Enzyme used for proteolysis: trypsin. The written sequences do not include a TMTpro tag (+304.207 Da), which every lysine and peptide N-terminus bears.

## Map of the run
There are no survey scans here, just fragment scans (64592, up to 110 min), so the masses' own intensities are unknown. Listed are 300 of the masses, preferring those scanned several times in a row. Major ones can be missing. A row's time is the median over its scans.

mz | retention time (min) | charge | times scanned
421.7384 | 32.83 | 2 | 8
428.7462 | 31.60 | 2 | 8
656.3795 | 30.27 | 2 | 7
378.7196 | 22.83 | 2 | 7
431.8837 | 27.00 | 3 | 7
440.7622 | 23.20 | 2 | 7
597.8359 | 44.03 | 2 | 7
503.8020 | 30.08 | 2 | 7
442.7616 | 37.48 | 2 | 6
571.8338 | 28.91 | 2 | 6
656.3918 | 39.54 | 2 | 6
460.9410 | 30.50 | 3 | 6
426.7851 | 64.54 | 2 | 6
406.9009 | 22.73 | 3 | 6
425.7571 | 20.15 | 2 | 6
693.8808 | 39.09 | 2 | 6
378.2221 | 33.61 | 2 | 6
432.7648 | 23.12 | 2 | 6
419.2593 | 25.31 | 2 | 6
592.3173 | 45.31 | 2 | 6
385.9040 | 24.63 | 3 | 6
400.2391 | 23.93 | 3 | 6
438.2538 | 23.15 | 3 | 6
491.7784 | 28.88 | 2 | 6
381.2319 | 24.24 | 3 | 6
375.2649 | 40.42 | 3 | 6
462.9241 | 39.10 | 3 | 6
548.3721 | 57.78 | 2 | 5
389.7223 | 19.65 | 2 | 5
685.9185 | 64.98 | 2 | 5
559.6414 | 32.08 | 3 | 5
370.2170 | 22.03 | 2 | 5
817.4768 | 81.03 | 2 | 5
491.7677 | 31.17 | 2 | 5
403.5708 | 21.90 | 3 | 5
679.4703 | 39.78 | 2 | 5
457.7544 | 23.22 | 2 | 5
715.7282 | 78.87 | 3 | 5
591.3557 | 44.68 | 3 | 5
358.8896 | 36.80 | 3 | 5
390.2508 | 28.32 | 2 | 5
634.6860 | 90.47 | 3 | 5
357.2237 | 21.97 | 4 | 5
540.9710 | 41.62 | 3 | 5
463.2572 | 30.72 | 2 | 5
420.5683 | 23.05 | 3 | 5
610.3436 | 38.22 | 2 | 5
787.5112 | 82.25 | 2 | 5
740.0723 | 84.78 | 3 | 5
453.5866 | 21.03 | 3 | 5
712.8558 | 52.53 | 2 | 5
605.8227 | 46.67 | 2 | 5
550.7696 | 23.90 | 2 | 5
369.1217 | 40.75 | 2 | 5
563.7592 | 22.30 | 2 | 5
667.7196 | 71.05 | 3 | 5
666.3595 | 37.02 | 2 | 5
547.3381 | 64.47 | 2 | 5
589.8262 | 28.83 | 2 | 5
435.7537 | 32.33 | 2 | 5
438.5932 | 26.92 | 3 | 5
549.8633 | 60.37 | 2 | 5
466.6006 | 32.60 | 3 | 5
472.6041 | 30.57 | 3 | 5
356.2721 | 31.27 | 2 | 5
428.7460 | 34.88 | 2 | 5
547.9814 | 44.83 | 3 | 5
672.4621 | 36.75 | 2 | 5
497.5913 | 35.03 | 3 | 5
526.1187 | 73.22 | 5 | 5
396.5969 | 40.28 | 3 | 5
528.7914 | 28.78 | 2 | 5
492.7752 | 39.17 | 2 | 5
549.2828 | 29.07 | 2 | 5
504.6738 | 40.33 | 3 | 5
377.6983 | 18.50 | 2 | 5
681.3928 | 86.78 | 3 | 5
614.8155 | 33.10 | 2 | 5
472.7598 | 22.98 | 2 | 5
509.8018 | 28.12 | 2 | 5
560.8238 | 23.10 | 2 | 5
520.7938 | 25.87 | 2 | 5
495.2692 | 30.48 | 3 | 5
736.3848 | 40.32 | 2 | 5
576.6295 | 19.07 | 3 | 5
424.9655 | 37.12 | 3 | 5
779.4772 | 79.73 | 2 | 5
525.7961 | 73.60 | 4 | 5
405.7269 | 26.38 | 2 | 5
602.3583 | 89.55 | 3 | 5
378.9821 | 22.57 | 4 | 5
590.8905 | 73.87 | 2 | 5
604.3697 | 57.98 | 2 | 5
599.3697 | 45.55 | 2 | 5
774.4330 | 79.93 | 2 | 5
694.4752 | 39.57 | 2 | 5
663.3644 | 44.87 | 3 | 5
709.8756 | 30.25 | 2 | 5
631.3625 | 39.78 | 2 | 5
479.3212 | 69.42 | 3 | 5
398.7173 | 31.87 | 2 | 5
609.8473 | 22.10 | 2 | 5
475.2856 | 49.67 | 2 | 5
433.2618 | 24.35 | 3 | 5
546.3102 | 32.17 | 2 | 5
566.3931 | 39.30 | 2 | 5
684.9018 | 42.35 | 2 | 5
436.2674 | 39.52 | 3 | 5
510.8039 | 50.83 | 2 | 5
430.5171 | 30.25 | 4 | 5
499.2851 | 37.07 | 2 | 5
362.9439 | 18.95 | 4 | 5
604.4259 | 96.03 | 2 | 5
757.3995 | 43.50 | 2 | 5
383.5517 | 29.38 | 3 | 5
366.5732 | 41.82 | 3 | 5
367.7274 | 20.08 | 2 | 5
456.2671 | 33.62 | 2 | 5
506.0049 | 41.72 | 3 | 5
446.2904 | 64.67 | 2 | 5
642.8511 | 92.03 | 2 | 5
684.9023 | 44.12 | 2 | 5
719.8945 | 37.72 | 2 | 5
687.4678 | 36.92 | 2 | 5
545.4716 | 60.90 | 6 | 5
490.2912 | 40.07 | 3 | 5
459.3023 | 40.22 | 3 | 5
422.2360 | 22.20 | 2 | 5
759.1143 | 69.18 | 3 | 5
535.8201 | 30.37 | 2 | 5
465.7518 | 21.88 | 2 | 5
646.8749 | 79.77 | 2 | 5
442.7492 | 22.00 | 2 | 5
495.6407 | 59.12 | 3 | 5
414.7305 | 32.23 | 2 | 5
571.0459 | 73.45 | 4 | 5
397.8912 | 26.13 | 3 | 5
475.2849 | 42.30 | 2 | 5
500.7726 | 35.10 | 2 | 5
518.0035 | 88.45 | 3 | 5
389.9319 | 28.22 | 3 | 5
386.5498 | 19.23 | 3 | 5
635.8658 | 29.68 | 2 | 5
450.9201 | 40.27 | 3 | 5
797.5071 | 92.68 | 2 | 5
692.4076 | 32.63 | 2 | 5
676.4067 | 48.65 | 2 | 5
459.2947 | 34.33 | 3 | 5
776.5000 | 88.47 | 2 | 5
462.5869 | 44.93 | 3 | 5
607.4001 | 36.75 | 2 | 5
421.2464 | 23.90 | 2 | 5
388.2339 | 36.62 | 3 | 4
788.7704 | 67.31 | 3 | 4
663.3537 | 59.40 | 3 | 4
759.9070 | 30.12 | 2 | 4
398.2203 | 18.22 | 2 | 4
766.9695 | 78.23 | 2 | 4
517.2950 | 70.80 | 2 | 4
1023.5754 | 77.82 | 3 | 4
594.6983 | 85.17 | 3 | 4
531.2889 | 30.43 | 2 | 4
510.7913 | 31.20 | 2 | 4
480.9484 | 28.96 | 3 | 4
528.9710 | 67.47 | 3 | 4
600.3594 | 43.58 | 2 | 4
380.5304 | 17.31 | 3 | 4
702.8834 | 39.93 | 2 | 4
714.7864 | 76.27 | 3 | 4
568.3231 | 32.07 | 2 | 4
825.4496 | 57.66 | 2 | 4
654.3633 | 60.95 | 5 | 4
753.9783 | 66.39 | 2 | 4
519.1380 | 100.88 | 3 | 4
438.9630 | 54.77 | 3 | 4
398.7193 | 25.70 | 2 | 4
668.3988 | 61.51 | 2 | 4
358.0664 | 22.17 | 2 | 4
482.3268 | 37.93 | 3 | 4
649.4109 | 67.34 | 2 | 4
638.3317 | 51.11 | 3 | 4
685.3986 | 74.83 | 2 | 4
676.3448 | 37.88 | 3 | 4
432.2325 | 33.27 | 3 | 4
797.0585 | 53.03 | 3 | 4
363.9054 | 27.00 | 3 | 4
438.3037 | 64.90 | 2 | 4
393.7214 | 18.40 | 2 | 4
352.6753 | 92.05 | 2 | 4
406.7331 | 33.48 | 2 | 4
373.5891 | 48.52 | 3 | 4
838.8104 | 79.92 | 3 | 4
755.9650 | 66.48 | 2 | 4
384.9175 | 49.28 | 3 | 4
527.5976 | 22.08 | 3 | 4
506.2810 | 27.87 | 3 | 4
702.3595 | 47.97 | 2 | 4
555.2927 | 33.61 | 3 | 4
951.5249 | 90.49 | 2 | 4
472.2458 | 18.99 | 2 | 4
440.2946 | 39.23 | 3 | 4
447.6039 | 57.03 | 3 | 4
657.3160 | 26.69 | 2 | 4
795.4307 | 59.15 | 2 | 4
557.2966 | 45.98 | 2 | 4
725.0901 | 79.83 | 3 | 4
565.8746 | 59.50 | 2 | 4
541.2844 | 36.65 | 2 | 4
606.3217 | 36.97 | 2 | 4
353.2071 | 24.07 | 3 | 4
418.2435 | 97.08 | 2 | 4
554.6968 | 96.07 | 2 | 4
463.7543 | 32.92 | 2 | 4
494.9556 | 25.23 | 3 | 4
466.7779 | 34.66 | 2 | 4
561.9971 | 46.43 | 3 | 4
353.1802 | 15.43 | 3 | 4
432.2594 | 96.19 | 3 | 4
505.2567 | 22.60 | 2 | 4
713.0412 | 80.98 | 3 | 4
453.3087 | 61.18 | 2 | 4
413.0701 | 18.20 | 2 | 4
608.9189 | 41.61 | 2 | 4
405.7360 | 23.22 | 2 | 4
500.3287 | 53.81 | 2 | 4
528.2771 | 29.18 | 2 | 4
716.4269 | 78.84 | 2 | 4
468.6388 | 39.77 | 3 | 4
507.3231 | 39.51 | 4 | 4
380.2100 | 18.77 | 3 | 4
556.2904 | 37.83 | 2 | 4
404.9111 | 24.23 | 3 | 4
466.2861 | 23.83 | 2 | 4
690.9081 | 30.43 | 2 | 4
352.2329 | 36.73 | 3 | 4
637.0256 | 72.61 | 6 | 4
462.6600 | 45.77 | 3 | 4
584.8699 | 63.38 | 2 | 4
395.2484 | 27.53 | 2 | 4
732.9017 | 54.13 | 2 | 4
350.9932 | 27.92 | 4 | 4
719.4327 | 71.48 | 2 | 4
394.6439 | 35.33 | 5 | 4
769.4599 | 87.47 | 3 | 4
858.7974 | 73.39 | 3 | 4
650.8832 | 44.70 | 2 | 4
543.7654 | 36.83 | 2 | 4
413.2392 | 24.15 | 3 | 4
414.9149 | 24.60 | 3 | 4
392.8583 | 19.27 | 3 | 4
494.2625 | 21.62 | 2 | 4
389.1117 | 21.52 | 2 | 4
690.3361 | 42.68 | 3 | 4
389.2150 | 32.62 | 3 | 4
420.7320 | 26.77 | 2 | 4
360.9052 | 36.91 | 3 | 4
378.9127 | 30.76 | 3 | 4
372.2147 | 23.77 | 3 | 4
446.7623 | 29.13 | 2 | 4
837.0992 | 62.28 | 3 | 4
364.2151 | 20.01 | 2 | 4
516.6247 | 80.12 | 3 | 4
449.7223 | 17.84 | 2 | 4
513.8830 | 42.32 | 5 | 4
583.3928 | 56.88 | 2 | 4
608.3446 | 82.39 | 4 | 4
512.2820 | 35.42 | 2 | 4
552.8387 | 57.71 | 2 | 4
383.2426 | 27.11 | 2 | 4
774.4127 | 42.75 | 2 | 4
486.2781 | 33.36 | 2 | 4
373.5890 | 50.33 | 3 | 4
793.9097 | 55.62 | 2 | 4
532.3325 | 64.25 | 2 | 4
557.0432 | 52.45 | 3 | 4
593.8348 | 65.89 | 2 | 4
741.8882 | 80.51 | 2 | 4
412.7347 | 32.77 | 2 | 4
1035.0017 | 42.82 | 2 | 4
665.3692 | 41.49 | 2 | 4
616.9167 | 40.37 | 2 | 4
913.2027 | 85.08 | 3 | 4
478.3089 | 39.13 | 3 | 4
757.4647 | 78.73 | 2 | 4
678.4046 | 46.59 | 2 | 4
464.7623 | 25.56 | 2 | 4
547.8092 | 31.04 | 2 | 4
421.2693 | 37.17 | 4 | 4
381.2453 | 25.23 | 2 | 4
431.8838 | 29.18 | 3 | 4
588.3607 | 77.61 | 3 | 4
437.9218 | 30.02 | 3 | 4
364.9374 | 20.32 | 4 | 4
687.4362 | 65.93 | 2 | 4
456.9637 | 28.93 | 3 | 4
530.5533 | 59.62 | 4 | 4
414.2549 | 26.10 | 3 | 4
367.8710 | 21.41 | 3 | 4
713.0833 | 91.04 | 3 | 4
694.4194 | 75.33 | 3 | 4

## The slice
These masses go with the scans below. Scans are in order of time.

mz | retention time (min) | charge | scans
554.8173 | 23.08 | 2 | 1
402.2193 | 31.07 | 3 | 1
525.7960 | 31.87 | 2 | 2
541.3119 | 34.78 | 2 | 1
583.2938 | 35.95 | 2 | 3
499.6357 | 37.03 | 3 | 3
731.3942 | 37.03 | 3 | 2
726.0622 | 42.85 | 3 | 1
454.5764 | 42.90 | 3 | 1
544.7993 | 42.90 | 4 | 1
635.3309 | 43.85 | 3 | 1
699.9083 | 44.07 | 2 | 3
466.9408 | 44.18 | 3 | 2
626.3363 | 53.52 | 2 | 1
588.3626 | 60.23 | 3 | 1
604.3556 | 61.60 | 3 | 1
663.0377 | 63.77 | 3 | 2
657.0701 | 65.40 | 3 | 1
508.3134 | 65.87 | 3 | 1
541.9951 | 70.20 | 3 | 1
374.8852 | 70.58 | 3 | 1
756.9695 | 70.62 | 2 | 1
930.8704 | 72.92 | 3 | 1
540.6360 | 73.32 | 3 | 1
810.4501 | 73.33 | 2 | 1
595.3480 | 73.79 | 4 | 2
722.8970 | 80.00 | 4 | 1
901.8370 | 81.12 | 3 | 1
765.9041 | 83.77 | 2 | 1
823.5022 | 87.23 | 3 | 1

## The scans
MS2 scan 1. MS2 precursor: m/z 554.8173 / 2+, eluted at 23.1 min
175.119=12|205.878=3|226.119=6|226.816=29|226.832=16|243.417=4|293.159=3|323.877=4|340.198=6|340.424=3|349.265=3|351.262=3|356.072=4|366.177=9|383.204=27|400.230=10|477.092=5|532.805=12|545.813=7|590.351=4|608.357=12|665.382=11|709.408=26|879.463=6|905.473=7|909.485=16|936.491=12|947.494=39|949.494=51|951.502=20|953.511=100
Proposed sequence: TTTTPQR
Confidence: 0.75
Could also be: anything else [0.25]
Assigned peaks: 175.119 -> y1, 383.204 -> y3-NH3, 400.230 -> y3, 545.813 -> precursor-H2O++, 590.351 -> b3-H2O, 608.357 -> b3, 709.408 -> b4

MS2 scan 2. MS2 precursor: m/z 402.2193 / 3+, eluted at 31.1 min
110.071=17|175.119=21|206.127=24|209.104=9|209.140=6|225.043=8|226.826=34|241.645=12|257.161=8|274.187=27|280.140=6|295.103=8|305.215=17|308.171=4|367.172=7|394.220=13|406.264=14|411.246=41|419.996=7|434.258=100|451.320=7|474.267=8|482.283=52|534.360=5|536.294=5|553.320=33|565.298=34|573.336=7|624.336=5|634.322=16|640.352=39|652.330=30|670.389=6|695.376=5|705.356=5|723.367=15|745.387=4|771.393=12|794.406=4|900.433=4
Proposed sequence: EMSAAHVR
Confidence: 0.99
Could also be: none found
Assigned peaks: 110.071 -> imm H, 175.119 -> y1, 206.127 -> y3++, 209.104 -> int(AH), 241.645 -> y4++, 257.161 -> y2-NH3, 274.187 -> y2, 280.140 -> int(AAH), 305.215 -> intact tag, 308.171 -> int(AHV), 367.172 -> int(SAAH), 394.220 -> y3-NH3, 406.264 -> a1, 411.246 -> y3, 434.258 -> b1, 482.283 -> y4, 536.294 -> y5-NH3, 553.320 -> y5, 565.298 -> b2, 624.336 -> a3, 634.322 -> b3-H2O, 640.352 -> y6, 652.330 -> b3, 695.376 -> a4, 705.356 -> b4-H2O, 723.367 -> b4, 771.393 -> y7, 794.406 -> b5

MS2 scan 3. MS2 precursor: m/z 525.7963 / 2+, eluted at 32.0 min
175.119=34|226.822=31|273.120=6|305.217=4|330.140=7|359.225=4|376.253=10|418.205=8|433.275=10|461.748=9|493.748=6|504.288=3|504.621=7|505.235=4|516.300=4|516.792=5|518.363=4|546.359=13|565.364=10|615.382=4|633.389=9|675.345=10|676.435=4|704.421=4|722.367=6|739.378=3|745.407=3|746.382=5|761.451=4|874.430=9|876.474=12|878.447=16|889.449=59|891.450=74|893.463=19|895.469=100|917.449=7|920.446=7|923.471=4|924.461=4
Proposed sequence: AGISAGDR
Confidence: 0.50
Could also be: AGLSAGDR [0.50]
Leucine and isoleucine cannot be told apart here.
Assigned peaks (first sequence): 175.119 -> y1, 273.120 -> y2-NH3, 305.217 -> intact tag, 330.140 -> y3-NH3, 376.253 -> b1, 418.205 -> y4, 433.275 -> b2, 505.235 -> y5, 516.792 -> precursor-H2O++, 518.363 -> a3, 546.359 -> b3, 615.382 -> b4-H2O, 633.389 -> b4, 675.345 -> y7, 676.435 -> a5, 704.421 -> b5, 761.451 -> b6, 876.474 -> b7

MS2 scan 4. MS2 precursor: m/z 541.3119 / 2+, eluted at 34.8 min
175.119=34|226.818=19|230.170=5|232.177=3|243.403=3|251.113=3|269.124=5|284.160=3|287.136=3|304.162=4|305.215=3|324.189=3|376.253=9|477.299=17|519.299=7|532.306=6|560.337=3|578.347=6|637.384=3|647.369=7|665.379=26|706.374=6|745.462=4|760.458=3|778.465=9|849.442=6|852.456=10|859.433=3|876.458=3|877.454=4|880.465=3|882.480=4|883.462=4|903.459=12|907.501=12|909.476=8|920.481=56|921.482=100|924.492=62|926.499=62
Proposed sequence: ATTSLER
Confidence: 0.99
Could also be: none found
Assigned peaks: 175.119 -> y1, 287.136 -> y2-NH3, 304.162 -> y2, 305.215 -> intact tag, 376.253 -> b1, 477.299 -> b2, 532.306 -> precursor-H2O++, 560.337 -> b3-H2O, 578.347 -> b3, 637.384 -> a4, 647.369 -> b4-H2O, 665.379 -> b4, 706.374 -> y6, 760.458 -> b5-H2O, 778.465 -> b5, 907.501 -> b6

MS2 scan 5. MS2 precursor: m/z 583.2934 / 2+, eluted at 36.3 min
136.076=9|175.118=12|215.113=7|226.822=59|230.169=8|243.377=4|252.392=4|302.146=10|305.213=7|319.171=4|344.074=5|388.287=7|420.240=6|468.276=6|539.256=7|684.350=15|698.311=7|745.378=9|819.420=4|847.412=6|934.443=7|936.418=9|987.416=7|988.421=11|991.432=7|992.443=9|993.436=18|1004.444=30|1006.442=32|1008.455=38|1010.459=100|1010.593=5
Proposed sequence: YDTYSGR
Confidence: 0.98
Could also be: none found
Assigned peaks: 136.076 -> imm Y, 175.118 -> y1, 215.113 -> y2-NH3, 302.146 -> y3-NH3, 305.213 -> intact tag, 319.171 -> y3, 468.276 -> b1, 684.350 -> b3, 698.311 -> y6, 819.420 -> a4, 847.412 -> b4, 934.443 -> b5

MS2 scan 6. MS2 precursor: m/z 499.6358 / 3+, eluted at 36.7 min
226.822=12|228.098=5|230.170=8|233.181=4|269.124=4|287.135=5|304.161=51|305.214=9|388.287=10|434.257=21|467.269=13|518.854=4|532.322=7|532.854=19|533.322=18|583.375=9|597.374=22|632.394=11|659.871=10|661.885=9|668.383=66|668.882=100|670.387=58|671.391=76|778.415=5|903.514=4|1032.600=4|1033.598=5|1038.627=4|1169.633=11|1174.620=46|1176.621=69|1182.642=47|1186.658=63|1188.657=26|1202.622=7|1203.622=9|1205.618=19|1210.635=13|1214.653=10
Proposed sequence: EVVKEER
Confidence: 0.99
Could also be: none found
Assigned peaks: 287.135 -> y2-NH3, 304.161 -> y2, 305.214 -> intact tag, 434.257 -> b1, 532.322 -> y6++, 532.854 -> b4++, 533.322 -> b2, 597.374 -> b5++, 632.394 -> b3, 661.885 -> b6++

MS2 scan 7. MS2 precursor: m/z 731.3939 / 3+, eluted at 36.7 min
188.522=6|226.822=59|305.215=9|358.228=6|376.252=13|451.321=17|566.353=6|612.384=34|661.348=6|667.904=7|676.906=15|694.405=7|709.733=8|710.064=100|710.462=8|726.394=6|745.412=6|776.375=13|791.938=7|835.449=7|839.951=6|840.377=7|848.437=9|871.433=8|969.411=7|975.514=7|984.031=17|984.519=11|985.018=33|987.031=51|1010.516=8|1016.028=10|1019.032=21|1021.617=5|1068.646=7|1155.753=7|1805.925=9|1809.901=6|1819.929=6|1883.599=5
Proposed sequence: AM(+15.99)SDDEPKQDK
Confidence: 0.99
Could also be: none found
Assigned peaks: 305.215 -> intact tag, 376.252 -> b1, 451.321 -> y1, 566.353 -> y2, 612.384 -> y5++, 661.348 -> b4-CH4SO, 667.904 -> y6-H2O++, 676.906 -> y6++, 694.405 -> y3, 710.064 -> precursor-CH4SO+++, 776.375 -> b5-CH4SO, 791.938 -> y8++, 835.449 -> y9++, 840.377 -> b5, 871.433 -> b10++, 969.411 -> b6

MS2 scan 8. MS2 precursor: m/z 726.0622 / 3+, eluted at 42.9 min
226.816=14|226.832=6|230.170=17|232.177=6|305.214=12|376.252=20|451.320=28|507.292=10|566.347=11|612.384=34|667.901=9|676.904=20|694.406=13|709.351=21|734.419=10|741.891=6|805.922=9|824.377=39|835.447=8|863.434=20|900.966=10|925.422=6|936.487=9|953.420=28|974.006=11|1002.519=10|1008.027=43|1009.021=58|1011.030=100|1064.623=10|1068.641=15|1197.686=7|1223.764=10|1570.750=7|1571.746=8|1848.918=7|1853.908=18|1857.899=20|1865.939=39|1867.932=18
Compared with scan 7, this peptide measures about 16.00 Da lighter. Recurring here: scan 7's b1, y1, y2, y3, y5++, y6++ and y9++. Shifted by that mass, divided by the ion's charge: scan 7's b5 to 824.377, b6 to 953.420, b10++ to 863.434.
Proposed sequence: AMSDDEPKQDK
Confidence: 0.99
Could also be: none found
Assigned peaks: 305.214 -> intact tag, 376.252 -> b1, 451.320 -> y1, 507.292 -> b2, 566.347 -> y2, 612.384 -> y5++, 667.901 -> y6-H2O++, 676.904 -> y6++, 694.406 -> y3, 709.351 -> b4, 734.419 -> y7++, 741.891 -> b8++, 805.922 -> b9++, 824.377 -> b5, 835.447 -> y9++, 863.434 -> b10++, 900.966 -> y10++, 925.422 -> a6, 953.420 -> b6, 1223.764 -> y5

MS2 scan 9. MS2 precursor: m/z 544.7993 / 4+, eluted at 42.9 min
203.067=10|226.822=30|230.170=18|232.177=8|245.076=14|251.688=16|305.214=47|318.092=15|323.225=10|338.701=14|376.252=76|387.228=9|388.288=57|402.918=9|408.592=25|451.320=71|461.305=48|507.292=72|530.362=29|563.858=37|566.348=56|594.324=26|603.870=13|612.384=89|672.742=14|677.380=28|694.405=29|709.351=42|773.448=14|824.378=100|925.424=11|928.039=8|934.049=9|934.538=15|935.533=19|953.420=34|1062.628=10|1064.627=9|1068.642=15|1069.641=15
The same neutral mass as scan 8, in a different charge state and at about the same time. Shared peaks include that scan's b2, b4, b5, b6, y1, y2, y3 and y5++.
Proposed sequence: AMSDDEPKQDK
Confidence: 0.99
Could also be: none found
Assigned peaks: 203.067 -> int(SD), 245.076 -> int(DE), 305.214 -> intact tag, 318.092 -> int(SDD), 338.701 -> y3-H2O++, 376.252 -> b1, 408.592 -> y5+++, 451.320 -> y1, 507.292 -> b2, 530.362 -> int(PK), 563.858 -> y4++, 566.348 -> y2, 594.324 -> b3, 603.870 -> y5-NH3++, 612.384 -> y5++, 677.380 -> y3-NH3, 694.405 -> y3, 709.351 -> b4, 773.448 -> int(PKQD), 824.378 -> b5, 925.424 -> a6, 953.420 -> b6

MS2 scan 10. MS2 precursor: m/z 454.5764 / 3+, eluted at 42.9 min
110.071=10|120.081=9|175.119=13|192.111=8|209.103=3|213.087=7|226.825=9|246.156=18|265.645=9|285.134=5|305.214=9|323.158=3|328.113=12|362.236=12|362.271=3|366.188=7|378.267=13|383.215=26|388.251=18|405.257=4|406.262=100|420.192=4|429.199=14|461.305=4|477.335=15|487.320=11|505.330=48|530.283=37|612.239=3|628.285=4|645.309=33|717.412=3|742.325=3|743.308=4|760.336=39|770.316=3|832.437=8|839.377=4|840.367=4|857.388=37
Proposed sequence: TVPDDFHAR
Confidence: 0.99
Could also be: none found
Assigned peaks: 110.071 -> imm H, 120.081 -> imm F, 175.119 -> y1, 192.111 -> y3++, 209.103 -> int(HA), 213.087 -> int(PD), 246.156 -> y2, 265.645 -> y4++, 285.134 -> int(FH), 305.214 -> intact tag, 323.158 -> y5++, 328.113 -> int(PDD), 366.188 -> y3-NH3, 378.267 -> a1, 383.215 -> y3, 406.262 -> b1, 420.192 -> y7-H2O++, 429.199 -> y7++, 477.335 -> a2, 487.320 -> b2-H2O, 505.330 -> b2, 530.283 -> y4, 612.239 -> int(PDDFH), 628.285 -> y5-NH3, 645.309 -> y5, 717.412 -> b4, 742.325 -> y6-H2O, 743.308 -> y6-NH3, 760.336 -> y6, 832.437 -> b5, 839.377 -> y7-H2O, 840.367 -> y7-NH3, 857.388 -> y7

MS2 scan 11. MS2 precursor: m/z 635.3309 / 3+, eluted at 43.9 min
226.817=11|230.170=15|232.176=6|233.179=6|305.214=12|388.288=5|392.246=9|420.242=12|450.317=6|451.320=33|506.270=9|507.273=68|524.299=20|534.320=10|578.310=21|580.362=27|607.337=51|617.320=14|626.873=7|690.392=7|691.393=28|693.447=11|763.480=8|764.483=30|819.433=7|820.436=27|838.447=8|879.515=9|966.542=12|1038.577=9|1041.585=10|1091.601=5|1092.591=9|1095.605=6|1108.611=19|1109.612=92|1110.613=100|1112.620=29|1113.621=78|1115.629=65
Proposed sequence: unknown

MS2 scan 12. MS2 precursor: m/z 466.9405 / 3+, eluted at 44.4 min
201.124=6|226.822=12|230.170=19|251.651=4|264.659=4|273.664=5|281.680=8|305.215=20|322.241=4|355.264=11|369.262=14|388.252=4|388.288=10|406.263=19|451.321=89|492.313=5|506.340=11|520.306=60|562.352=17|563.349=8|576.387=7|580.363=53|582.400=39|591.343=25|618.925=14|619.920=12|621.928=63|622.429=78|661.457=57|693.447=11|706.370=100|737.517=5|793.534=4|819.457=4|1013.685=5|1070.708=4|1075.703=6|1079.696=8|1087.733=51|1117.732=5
Proposed sequence: TNADLEK
Confidence: 0.99
Could also be: none found
Assigned peaks: 281.680 -> y2-H2O++, 305.215 -> intact tag, 406.263 -> b1, 451.321 -> y1, 492.313 -> a2, 520.306 -> b2, 562.352 -> y2-H2O, 563.349 -> a3, 580.363 -> y2, 591.343 -> b3, 693.447 -> y3, 706.370 -> b4, 819.457 -> b5

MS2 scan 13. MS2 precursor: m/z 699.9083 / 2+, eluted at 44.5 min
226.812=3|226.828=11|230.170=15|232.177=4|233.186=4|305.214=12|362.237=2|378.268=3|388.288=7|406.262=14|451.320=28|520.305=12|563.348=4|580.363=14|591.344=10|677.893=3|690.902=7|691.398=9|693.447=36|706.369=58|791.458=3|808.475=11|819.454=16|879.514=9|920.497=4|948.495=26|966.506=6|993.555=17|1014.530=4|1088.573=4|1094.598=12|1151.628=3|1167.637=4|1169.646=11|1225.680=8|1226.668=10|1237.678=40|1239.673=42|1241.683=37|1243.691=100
The same neutral mass as scan 12, in a different charge state and at about the same time. Shared peaks include that scan's b1, b2, b3, b4, b5, y1, y2 and y3.
Proposed sequence: TNADLEK
Confidence: 0.99
Could also be: none found
Assigned peaks: 305.214 -> intact tag, 378.268 -> a1, 406.262 -> b1, 451.320 -> y1, 520.305 -> b2, 563.348 -> a3, 580.363 -> y2, 591.344 -> b3, 690.902 -> precursor-H2O++, 691.398 -> precursor-NH3++, 693.447 -> y3, 706.369 -> b4, 791.458 -> a5, 808.475 -> y4, 819.454 -> b5, 879.514 -> y5, 920.497 -> a6, 948.495 -> b6, 993.555 -> y6

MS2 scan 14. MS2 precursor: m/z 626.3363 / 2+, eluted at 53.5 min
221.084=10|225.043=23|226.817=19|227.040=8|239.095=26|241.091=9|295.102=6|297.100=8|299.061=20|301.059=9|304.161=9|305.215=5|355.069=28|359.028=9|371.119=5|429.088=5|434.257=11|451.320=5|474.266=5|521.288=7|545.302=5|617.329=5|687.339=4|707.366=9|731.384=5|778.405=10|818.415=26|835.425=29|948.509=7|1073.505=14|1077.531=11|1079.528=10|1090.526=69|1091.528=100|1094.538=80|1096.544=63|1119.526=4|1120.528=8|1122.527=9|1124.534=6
Proposed sequence: ESWAGIER
Confidence: 0.99
Could also be: none found
Assigned peaks: 304.161 -> y2, 305.215 -> intact tag, 434.257 -> b1, 474.266 -> y4, 521.288 -> b2, 545.302 -> y5, 617.329 -> precursor-H2O++, 707.366 -> b3, 731.384 -> y6, 778.405 -> b4, 818.415 -> y7, 835.425 -> b5, 948.509 -> b6

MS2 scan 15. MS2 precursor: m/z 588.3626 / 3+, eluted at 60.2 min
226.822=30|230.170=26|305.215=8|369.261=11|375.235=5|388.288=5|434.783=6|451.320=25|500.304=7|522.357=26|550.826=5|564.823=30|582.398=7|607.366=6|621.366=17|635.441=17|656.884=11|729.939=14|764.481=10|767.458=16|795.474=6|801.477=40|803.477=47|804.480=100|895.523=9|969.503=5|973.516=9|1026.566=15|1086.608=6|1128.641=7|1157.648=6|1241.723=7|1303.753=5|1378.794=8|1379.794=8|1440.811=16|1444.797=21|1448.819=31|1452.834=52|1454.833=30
Proposed sequence: KMMEIAK
Confidence: 0.99
Could also be: none found
Assigned peaks: 305.215 -> intact tag, 369.261 -> b1++, 434.783 -> b2++, 451.320 -> y1, 500.304 -> b3++, 522.357 -> y2, 564.823 -> b4++, 621.366 -> b5++, 635.441 -> y3, 656.884 -> b6++, 764.481 -> y4, 895.523 -> y5, 1026.566 -> y6, 1128.641 -> b4, 1241.723 -> b5

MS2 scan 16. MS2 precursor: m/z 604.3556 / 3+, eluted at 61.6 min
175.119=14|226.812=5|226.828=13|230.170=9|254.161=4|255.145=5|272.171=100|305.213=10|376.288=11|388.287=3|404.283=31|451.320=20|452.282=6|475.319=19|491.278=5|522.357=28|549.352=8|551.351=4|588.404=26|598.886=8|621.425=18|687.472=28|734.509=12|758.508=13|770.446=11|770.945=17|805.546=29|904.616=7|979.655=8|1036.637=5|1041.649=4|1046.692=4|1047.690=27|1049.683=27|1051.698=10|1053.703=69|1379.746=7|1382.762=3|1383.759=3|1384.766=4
Proposed sequence: FVNKVPMDPR
Confidence: 0.99
Could also be: none found
Assigned peaks: 175.119 -> y1, 254.161 -> y2-H2O, 255.145 -> y2-NH3, 272.171 -> y2, 305.213 -> intact tag, 452.282 -> b1, 549.352 -> b4++, 551.351 -> b2, 598.886 -> b5++, 770.446 -> b8++, 770.945 -> b8++ isotope

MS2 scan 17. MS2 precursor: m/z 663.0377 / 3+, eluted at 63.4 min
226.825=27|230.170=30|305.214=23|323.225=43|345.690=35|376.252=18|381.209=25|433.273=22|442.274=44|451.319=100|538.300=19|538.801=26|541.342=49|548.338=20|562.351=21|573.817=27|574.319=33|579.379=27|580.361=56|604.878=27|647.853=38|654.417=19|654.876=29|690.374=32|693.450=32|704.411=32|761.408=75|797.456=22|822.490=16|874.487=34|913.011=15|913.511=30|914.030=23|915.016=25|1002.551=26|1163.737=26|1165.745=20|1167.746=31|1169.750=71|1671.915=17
Proposed sequence: QQQ(+0.98)ALQYELEK
Confidence: 0.60
Could also be: QQ(+0.98)QALQYELEK [0.40]
Localization is not certain.
Assigned peaks (first sequence): 305.214 -> intact tag, 433.273 -> b1, 451.319 -> y1, 562.351 -> y2-H2O, 580.361 -> y2, 690.374 -> b3, 693.450 -> y3, 761.408 -> b4, 822.490 -> y4, 874.487 -> b5, 1002.551 -> b6

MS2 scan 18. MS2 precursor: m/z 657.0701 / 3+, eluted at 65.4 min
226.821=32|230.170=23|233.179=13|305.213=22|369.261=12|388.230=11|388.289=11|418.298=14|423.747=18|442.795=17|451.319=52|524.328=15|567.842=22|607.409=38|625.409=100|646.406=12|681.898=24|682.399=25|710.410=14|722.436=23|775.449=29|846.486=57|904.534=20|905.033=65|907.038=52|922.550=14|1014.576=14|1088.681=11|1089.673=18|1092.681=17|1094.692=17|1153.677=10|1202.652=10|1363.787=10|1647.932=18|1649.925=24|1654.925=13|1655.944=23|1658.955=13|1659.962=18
Proposed sequence: KFYSIDGVK
Confidence: 0.99
Could also be: none found
Assigned peaks: 305.213 -> intact tag, 369.261 -> b1++, 442.795 -> b2++, 451.319 -> y1, 524.328 -> b3++, 567.842 -> b4++, 607.409 -> y3, 681.898 -> b6++, 682.399 -> b6++ isotope, 710.410 -> b7++, 722.436 -> y4, 904.534 -> y6-H2O, 922.550 -> y6

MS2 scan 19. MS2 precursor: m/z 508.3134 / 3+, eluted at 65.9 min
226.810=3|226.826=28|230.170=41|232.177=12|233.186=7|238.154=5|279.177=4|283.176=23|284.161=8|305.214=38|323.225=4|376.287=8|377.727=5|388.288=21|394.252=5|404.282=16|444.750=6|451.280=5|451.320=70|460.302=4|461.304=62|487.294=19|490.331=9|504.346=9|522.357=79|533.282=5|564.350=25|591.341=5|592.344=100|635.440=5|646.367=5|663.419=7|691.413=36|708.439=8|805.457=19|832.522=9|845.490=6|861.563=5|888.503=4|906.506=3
Proposed sequence: VGMVNT(-18.01)LAK
Confidence: 0.90
Could also be: none found
Assigned peaks: 305.214 -> intact tag, 376.287 -> a1, 404.282 -> b1, 451.320 -> y1, 461.304 -> b2, 504.346 -> y2-H2O, 522.357 -> y2, 564.350 -> a3, 592.344 -> b3, 635.440 -> y3, 663.419 -> a4, 691.413 -> b4, 805.457 -> b5, 832.522 -> y5

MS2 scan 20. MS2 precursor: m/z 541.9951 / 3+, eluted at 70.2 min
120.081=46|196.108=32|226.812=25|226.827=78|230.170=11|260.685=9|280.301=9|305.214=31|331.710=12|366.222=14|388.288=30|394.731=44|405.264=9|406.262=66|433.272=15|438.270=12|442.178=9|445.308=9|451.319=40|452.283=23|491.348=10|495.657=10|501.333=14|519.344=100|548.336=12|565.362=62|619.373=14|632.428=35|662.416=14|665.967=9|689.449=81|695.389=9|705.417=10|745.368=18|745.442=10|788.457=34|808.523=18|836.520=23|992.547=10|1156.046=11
Proposed sequence: TIIGFGS(-18.01)PNK
Confidence: 0.90
Could also be: none found
Assigned peaks: 120.081 -> imm F, 305.214 -> intact tag, 331.710 -> y3++, 366.222 -> y4++, 394.731 -> y5++, 406.262 -> b1, 451.319 -> y1, 491.348 -> a2, 501.333 -> b2-H2O, 519.344 -> b2, 548.336 -> y2-NH3, 565.362 -> y2, 632.428 -> b3, 662.416 -> y3, 689.449 -> b4, 788.457 -> y5, 808.523 -> a5, 836.520 -> b5, 992.547 -> y7

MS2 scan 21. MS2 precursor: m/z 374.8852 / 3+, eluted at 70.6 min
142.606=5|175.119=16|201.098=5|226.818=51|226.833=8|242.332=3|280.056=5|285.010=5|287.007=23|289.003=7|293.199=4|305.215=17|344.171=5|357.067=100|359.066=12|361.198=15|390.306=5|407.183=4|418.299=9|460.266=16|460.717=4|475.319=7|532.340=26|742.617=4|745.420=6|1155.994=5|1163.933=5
Proposed sequence: LGGMVWR
Confidence: 0.99
Could also be: none found
Assigned peaks: 175.119 -> y1, 305.215 -> intact tag, 344.171 -> y2-NH3, 361.198 -> y2, 390.306 -> a1, 418.299 -> b1, 460.266 -> y3, 475.319 -> b2, 532.340 -> b3

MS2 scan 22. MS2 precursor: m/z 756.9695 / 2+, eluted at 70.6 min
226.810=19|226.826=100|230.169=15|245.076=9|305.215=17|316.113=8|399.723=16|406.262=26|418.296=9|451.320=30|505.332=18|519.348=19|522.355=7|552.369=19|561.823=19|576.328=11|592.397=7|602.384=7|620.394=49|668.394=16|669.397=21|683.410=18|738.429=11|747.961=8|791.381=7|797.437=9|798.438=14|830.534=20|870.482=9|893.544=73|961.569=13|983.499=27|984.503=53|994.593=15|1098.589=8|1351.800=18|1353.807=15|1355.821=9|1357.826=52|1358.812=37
Proposed sequence: TLTPLMTK
Confidence: 0.99
Could also be: none found
Assigned peaks: 305.215 -> intact tag, 406.262 -> b1, 451.320 -> y1, 519.348 -> b2, 552.369 -> y2, 592.397 -> a3, 602.384 -> b3-H2O, 620.394 -> b3, 683.410 -> y3, 747.961 -> precursor-H2O++, 830.534 -> b5, 893.544 -> y5, 961.569 -> b6, 994.593 -> y6

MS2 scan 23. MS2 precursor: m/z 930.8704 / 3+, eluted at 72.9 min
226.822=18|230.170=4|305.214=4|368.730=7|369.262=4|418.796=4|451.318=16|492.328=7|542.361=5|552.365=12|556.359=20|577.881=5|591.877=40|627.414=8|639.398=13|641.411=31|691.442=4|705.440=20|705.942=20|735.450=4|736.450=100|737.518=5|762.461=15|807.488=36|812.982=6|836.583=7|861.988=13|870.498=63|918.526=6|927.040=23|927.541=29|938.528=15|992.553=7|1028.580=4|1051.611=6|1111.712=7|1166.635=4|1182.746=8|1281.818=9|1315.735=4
Proposed sequence: KVFQAVQNTDLMAPSTK
Confidence: 0.99
Could also be: none found
Assigned peaks: 305.214 -> intact tag, 368.730 -> y4++, 369.262 -> b1++, 418.796 -> b2++, 451.318 -> y1, 492.328 -> b3++, 552.365 -> y2, 556.359 -> b4++, 591.877 -> b5++, 639.398 -> y3, 641.411 -> b6++, 705.440 -> b7++, 705.942 -> b7++ isotope, 736.450 -> y4, 737.518 -> b1, 762.461 -> b8++, 807.488 -> y5, 812.982 -> b9++, 836.583 -> b2, 861.988 -> b10-NH3++, 870.498 -> b10++, 918.526 -> b11-NH3++, 927.040 -> b11++, 927.541 -> b11++ isotope, 938.528 -> y6, 992.553 -> b12++, 1051.611 -> y7, 1111.712 -> b4, 1166.635 -> y8, 1182.746 -> b5, 1281.818 -> b6

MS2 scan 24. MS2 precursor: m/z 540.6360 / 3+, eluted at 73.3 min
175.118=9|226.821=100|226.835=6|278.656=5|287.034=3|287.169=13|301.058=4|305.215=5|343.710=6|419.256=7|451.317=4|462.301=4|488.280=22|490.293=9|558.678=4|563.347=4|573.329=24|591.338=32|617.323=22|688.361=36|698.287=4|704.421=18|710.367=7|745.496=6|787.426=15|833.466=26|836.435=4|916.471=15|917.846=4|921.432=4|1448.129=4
Proposed sequence: NATLEVAEALER
Confidence: 0.99
Could also be: none found
Assigned peaks: 175.118 -> y1, 305.215 -> intact tag, 419.256 -> b1, 462.301 -> a2, 488.280 -> y4, 490.293 -> b2, 563.347 -> a3, 573.329 -> b3-H2O, 591.338 -> b3, 617.323 -> y5, 688.361 -> y6, 704.421 -> b4, 787.426 -> y7, 833.466 -> b5, 916.471 -> y8

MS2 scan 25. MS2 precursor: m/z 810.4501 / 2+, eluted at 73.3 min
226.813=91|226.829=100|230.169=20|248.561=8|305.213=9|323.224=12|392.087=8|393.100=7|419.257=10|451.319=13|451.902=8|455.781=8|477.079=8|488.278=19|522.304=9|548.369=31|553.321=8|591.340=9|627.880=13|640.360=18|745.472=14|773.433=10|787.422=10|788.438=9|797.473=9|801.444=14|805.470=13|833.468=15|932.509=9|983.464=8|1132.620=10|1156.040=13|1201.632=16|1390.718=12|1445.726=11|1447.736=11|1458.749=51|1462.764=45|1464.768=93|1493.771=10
The same neutral mass as scan 24, at another charge and at about the same time. Recurring here: scan 24's b1, b3, b5, y4 and y7.
Proposed sequence: NATLEVAEALER
Confidence: 0.90
Could also be: none found
Assigned peaks: 305.213 -> intact tag, 419.257 -> b1, 488.278 -> y4, 591.340 -> b3, 787.422 -> y7, 801.444 -> precursor-H2O++, 805.470 -> a5, 833.468 -> b5, 1132.620 -> b8, 1201.632 -> y11

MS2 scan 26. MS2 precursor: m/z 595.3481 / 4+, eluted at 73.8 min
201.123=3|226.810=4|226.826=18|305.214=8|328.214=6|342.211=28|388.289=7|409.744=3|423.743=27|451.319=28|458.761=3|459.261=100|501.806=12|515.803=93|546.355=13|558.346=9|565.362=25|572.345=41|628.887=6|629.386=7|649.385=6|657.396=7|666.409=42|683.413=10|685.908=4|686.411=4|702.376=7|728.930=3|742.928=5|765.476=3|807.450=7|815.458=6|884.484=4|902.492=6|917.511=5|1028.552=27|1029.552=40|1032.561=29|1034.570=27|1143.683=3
Proposed sequence: LGAHYALILGGNEVTNK
Confidence: 0.60
Could also be: IGAHYALILGGNEVTNK [0.35]
Leucine and isoleucine cannot be told apart here.
Assigned peaks (first sequence): 201.123 -> int(VT), 305.214 -> intact tag, 342.211 -> b4++, 423.743 -> b5++, 451.319 -> y1, 459.261 -> b6++, 515.803 -> b7++, 546.355 -> b3, 565.362 -> y2, 572.345 -> b8++, 628.887 -> b9++, 629.386 -> b9++ isotope, 649.385 -> y3-NH3, 657.396 -> b10++, 666.409 -> y3, 683.413 -> b4, 685.908 -> b11++, 686.411 -> b11++ isotope, 742.928 -> b12++, 765.476 -> y4, 807.450 -> b13++, 917.511 -> b6, 1143.683 -> b8

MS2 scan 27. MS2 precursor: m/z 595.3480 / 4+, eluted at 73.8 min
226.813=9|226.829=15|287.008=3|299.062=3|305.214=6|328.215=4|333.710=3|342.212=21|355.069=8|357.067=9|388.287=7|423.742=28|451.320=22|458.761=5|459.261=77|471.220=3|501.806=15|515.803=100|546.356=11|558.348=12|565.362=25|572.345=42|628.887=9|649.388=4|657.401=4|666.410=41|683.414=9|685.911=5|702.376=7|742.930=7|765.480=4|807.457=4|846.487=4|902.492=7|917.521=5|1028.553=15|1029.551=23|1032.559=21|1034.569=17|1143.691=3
Proposed sequence: LGAHYALILGGNEVTNK
Confidence: 0.60
Could also be: IGAHYALILGGNEVTNK [0.35]
Leucine and isoleucine cannot be told apart here.
Assigned peaks (first sequence): 305.214 -> intact tag, 333.710 -> y3++, 342.212 -> b4++, 423.742 -> b5++, 451.320 -> y1, 459.261 -> b6++, 515.803 -> b7++, 546.356 -> b3, 565.362 -> y2, 572.345 -> b8++, 628.887 -> b9++, 649.388 -> y3-NH3, 657.401 -> b10++, 666.410 -> y3, 683.414 -> b4, 685.911 -> b11++, 742.930 -> b12++, 765.480 -> y4, 807.457 -> b13++, 846.487 -> b5, 917.521 -> b6, 1143.691 -> b8

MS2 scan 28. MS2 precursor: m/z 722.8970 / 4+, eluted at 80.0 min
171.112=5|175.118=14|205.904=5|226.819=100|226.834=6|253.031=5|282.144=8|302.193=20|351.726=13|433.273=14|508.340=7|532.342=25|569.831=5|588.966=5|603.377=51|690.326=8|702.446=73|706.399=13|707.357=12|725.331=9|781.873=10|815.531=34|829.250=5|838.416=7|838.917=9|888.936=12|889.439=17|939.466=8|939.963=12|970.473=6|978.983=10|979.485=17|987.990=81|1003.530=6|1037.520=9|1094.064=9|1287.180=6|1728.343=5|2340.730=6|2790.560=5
Proposed sequence: QVAVLVPTTLLAQQHYDNFRDR
Confidence: 0.99
Could also be: none found
Assigned peaks: 171.112 -> int(VA), 175.118 -> y1, 433.273 -> b1, 532.342 -> b2, 603.377 -> b3, 690.326 -> y5-NH3, 702.446 -> b4, 707.357 -> y5, 725.331 -> y11++, 781.873 -> y12++, 815.531 -> b5, 838.416 -> y13++, 838.917 -> y13++ isotope, 888.936 -> y14++, 889.439 -> y14++ isotope, 939.466 -> y15++, 939.963 -> y15++ isotope, 978.983 -> y16-H2O++, 979.485 -> y16-NH3++, 987.990 -> y16++, 1037.520 -> y17++, 1094.064 -> y18++

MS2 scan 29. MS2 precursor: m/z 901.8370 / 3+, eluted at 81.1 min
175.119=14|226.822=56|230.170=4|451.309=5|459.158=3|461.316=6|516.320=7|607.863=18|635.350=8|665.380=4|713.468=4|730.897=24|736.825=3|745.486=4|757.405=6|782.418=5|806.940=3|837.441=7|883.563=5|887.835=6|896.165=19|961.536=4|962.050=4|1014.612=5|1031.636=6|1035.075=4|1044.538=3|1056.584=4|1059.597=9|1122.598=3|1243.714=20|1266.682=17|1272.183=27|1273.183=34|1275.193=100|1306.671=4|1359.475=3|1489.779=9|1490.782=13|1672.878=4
Proposed sequence: RGVLAVMPDMDKFPYTVR
Confidence: 0.90
Could also be: none found
Assigned peaks: 175.119 -> y1, 461.316 -> b1, 516.320 -> b7++, 607.863 -> y7++, 635.350 -> y5, 665.380 -> y8++, 713.468 -> b4-NH3, 730.897 -> y9++, 782.418 -> y6, 883.563 -> b6-NH3, 896.165 -> precursor-NH3+++, 961.536 -> b12++, 1014.612 -> b7-NH3, 1031.636 -> b7, 1035.075 -> b13++, 1243.714 -> b9, 1489.779 -> b11, 1490.782 -> b11 isotope, 1672.878 -> y11

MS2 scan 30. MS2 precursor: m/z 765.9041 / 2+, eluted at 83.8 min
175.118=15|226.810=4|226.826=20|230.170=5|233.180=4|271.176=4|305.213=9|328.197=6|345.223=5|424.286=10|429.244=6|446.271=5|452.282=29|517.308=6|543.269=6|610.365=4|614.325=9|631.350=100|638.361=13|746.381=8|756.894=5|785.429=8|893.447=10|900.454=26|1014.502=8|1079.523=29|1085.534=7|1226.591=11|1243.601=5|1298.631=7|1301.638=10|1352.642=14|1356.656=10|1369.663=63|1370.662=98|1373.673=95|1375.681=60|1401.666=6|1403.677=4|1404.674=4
Proposed sequence: FWFDNATGLR
Confidence: 0.99
Could also be: none found
Assigned peaks: 175.118 -> y1, 271.176 -> y2-NH3, 305.213 -> intact tag, 328.197 -> y3-NH3, 345.223 -> y3, 424.286 -> a1, 429.244 -> y4-NH3, 446.271 -> y4, 452.282 -> b1, 517.308 -> y5, 610.365 -> a2, 614.325 -> y6-NH3, 631.350 -> y6, 638.361 -> b2, 746.381 -> y7, 756.894 -> precursor-H2O++, 785.429 -> b3, 893.447 -> y8, 900.454 -> b4, 1014.502 -> b5, 1079.523 -> y9, 1085.534 -> b6, 1243.601 -> b8

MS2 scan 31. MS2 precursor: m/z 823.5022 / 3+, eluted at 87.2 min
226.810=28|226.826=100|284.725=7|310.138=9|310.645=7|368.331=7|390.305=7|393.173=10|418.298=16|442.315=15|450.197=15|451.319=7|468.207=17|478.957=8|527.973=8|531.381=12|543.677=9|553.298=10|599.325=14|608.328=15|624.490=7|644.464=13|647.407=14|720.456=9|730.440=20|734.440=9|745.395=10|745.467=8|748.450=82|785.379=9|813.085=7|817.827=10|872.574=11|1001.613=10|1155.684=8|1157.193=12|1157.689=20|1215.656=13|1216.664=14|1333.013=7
Proposed sequence: LLLLDEPMGALDKK
Confidence: 0.99
Could also be: none found
Assigned peaks: 390.305 -> a1, 418.298 -> b1, 442.315 -> y2++, 451.319 -> y1, 531.381 -> b2, 644.464 -> b3, 734.440 -> y8++, 817.827 -> precursor-NH3+++, 872.574 -> b5, 1001.613 -> b6

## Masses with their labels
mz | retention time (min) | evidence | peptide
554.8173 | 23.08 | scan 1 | TTTTPQR (uncertain)
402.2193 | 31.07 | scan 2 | EMSAAHVR
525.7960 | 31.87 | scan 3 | AGISAGDR (I or L uncertain)
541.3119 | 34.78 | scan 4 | ATTSLER
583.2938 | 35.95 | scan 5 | YDTYSGR
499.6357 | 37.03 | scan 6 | EVVKEER
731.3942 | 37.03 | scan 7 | AM(+15.99)SDDEPKQDK
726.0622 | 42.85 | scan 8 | AMSDDEPKQDK
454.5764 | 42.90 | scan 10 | TVPDDFHAR
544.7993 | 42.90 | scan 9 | AMSDDEPKQDK
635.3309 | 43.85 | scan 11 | unlabelled
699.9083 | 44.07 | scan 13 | TNADLEK
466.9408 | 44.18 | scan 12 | TNADLEK
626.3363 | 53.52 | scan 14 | ESWAGIER
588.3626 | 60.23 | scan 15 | KMMEIAK
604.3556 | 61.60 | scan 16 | FVNKVPMDPR
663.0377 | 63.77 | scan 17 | QQQ(+0.98)ALQYELEK (site uncertain)
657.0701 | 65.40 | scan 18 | KFYSIDGVK
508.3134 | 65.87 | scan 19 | VGMVNT(-18.01)LAK
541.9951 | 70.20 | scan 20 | TIIGFGS(-18.01)PNK
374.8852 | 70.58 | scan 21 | LGGMVWR
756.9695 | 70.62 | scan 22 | TLTPLMTK
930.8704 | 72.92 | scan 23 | KVFQAVQNTDLMAPSTK
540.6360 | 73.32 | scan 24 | NATLEVAEALER
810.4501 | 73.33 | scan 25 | NATLEVAEALER
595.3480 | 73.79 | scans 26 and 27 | LGAHYALILGGNEVTNK (I or L uncertain)
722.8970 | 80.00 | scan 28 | QVAVLVPTTLLAQQHYDNFRDR
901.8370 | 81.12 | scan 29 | RGVLAVMPDMDKFPYTVR
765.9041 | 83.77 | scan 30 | FWFDNATGLR
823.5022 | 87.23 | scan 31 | LLLLDEPMGALDKK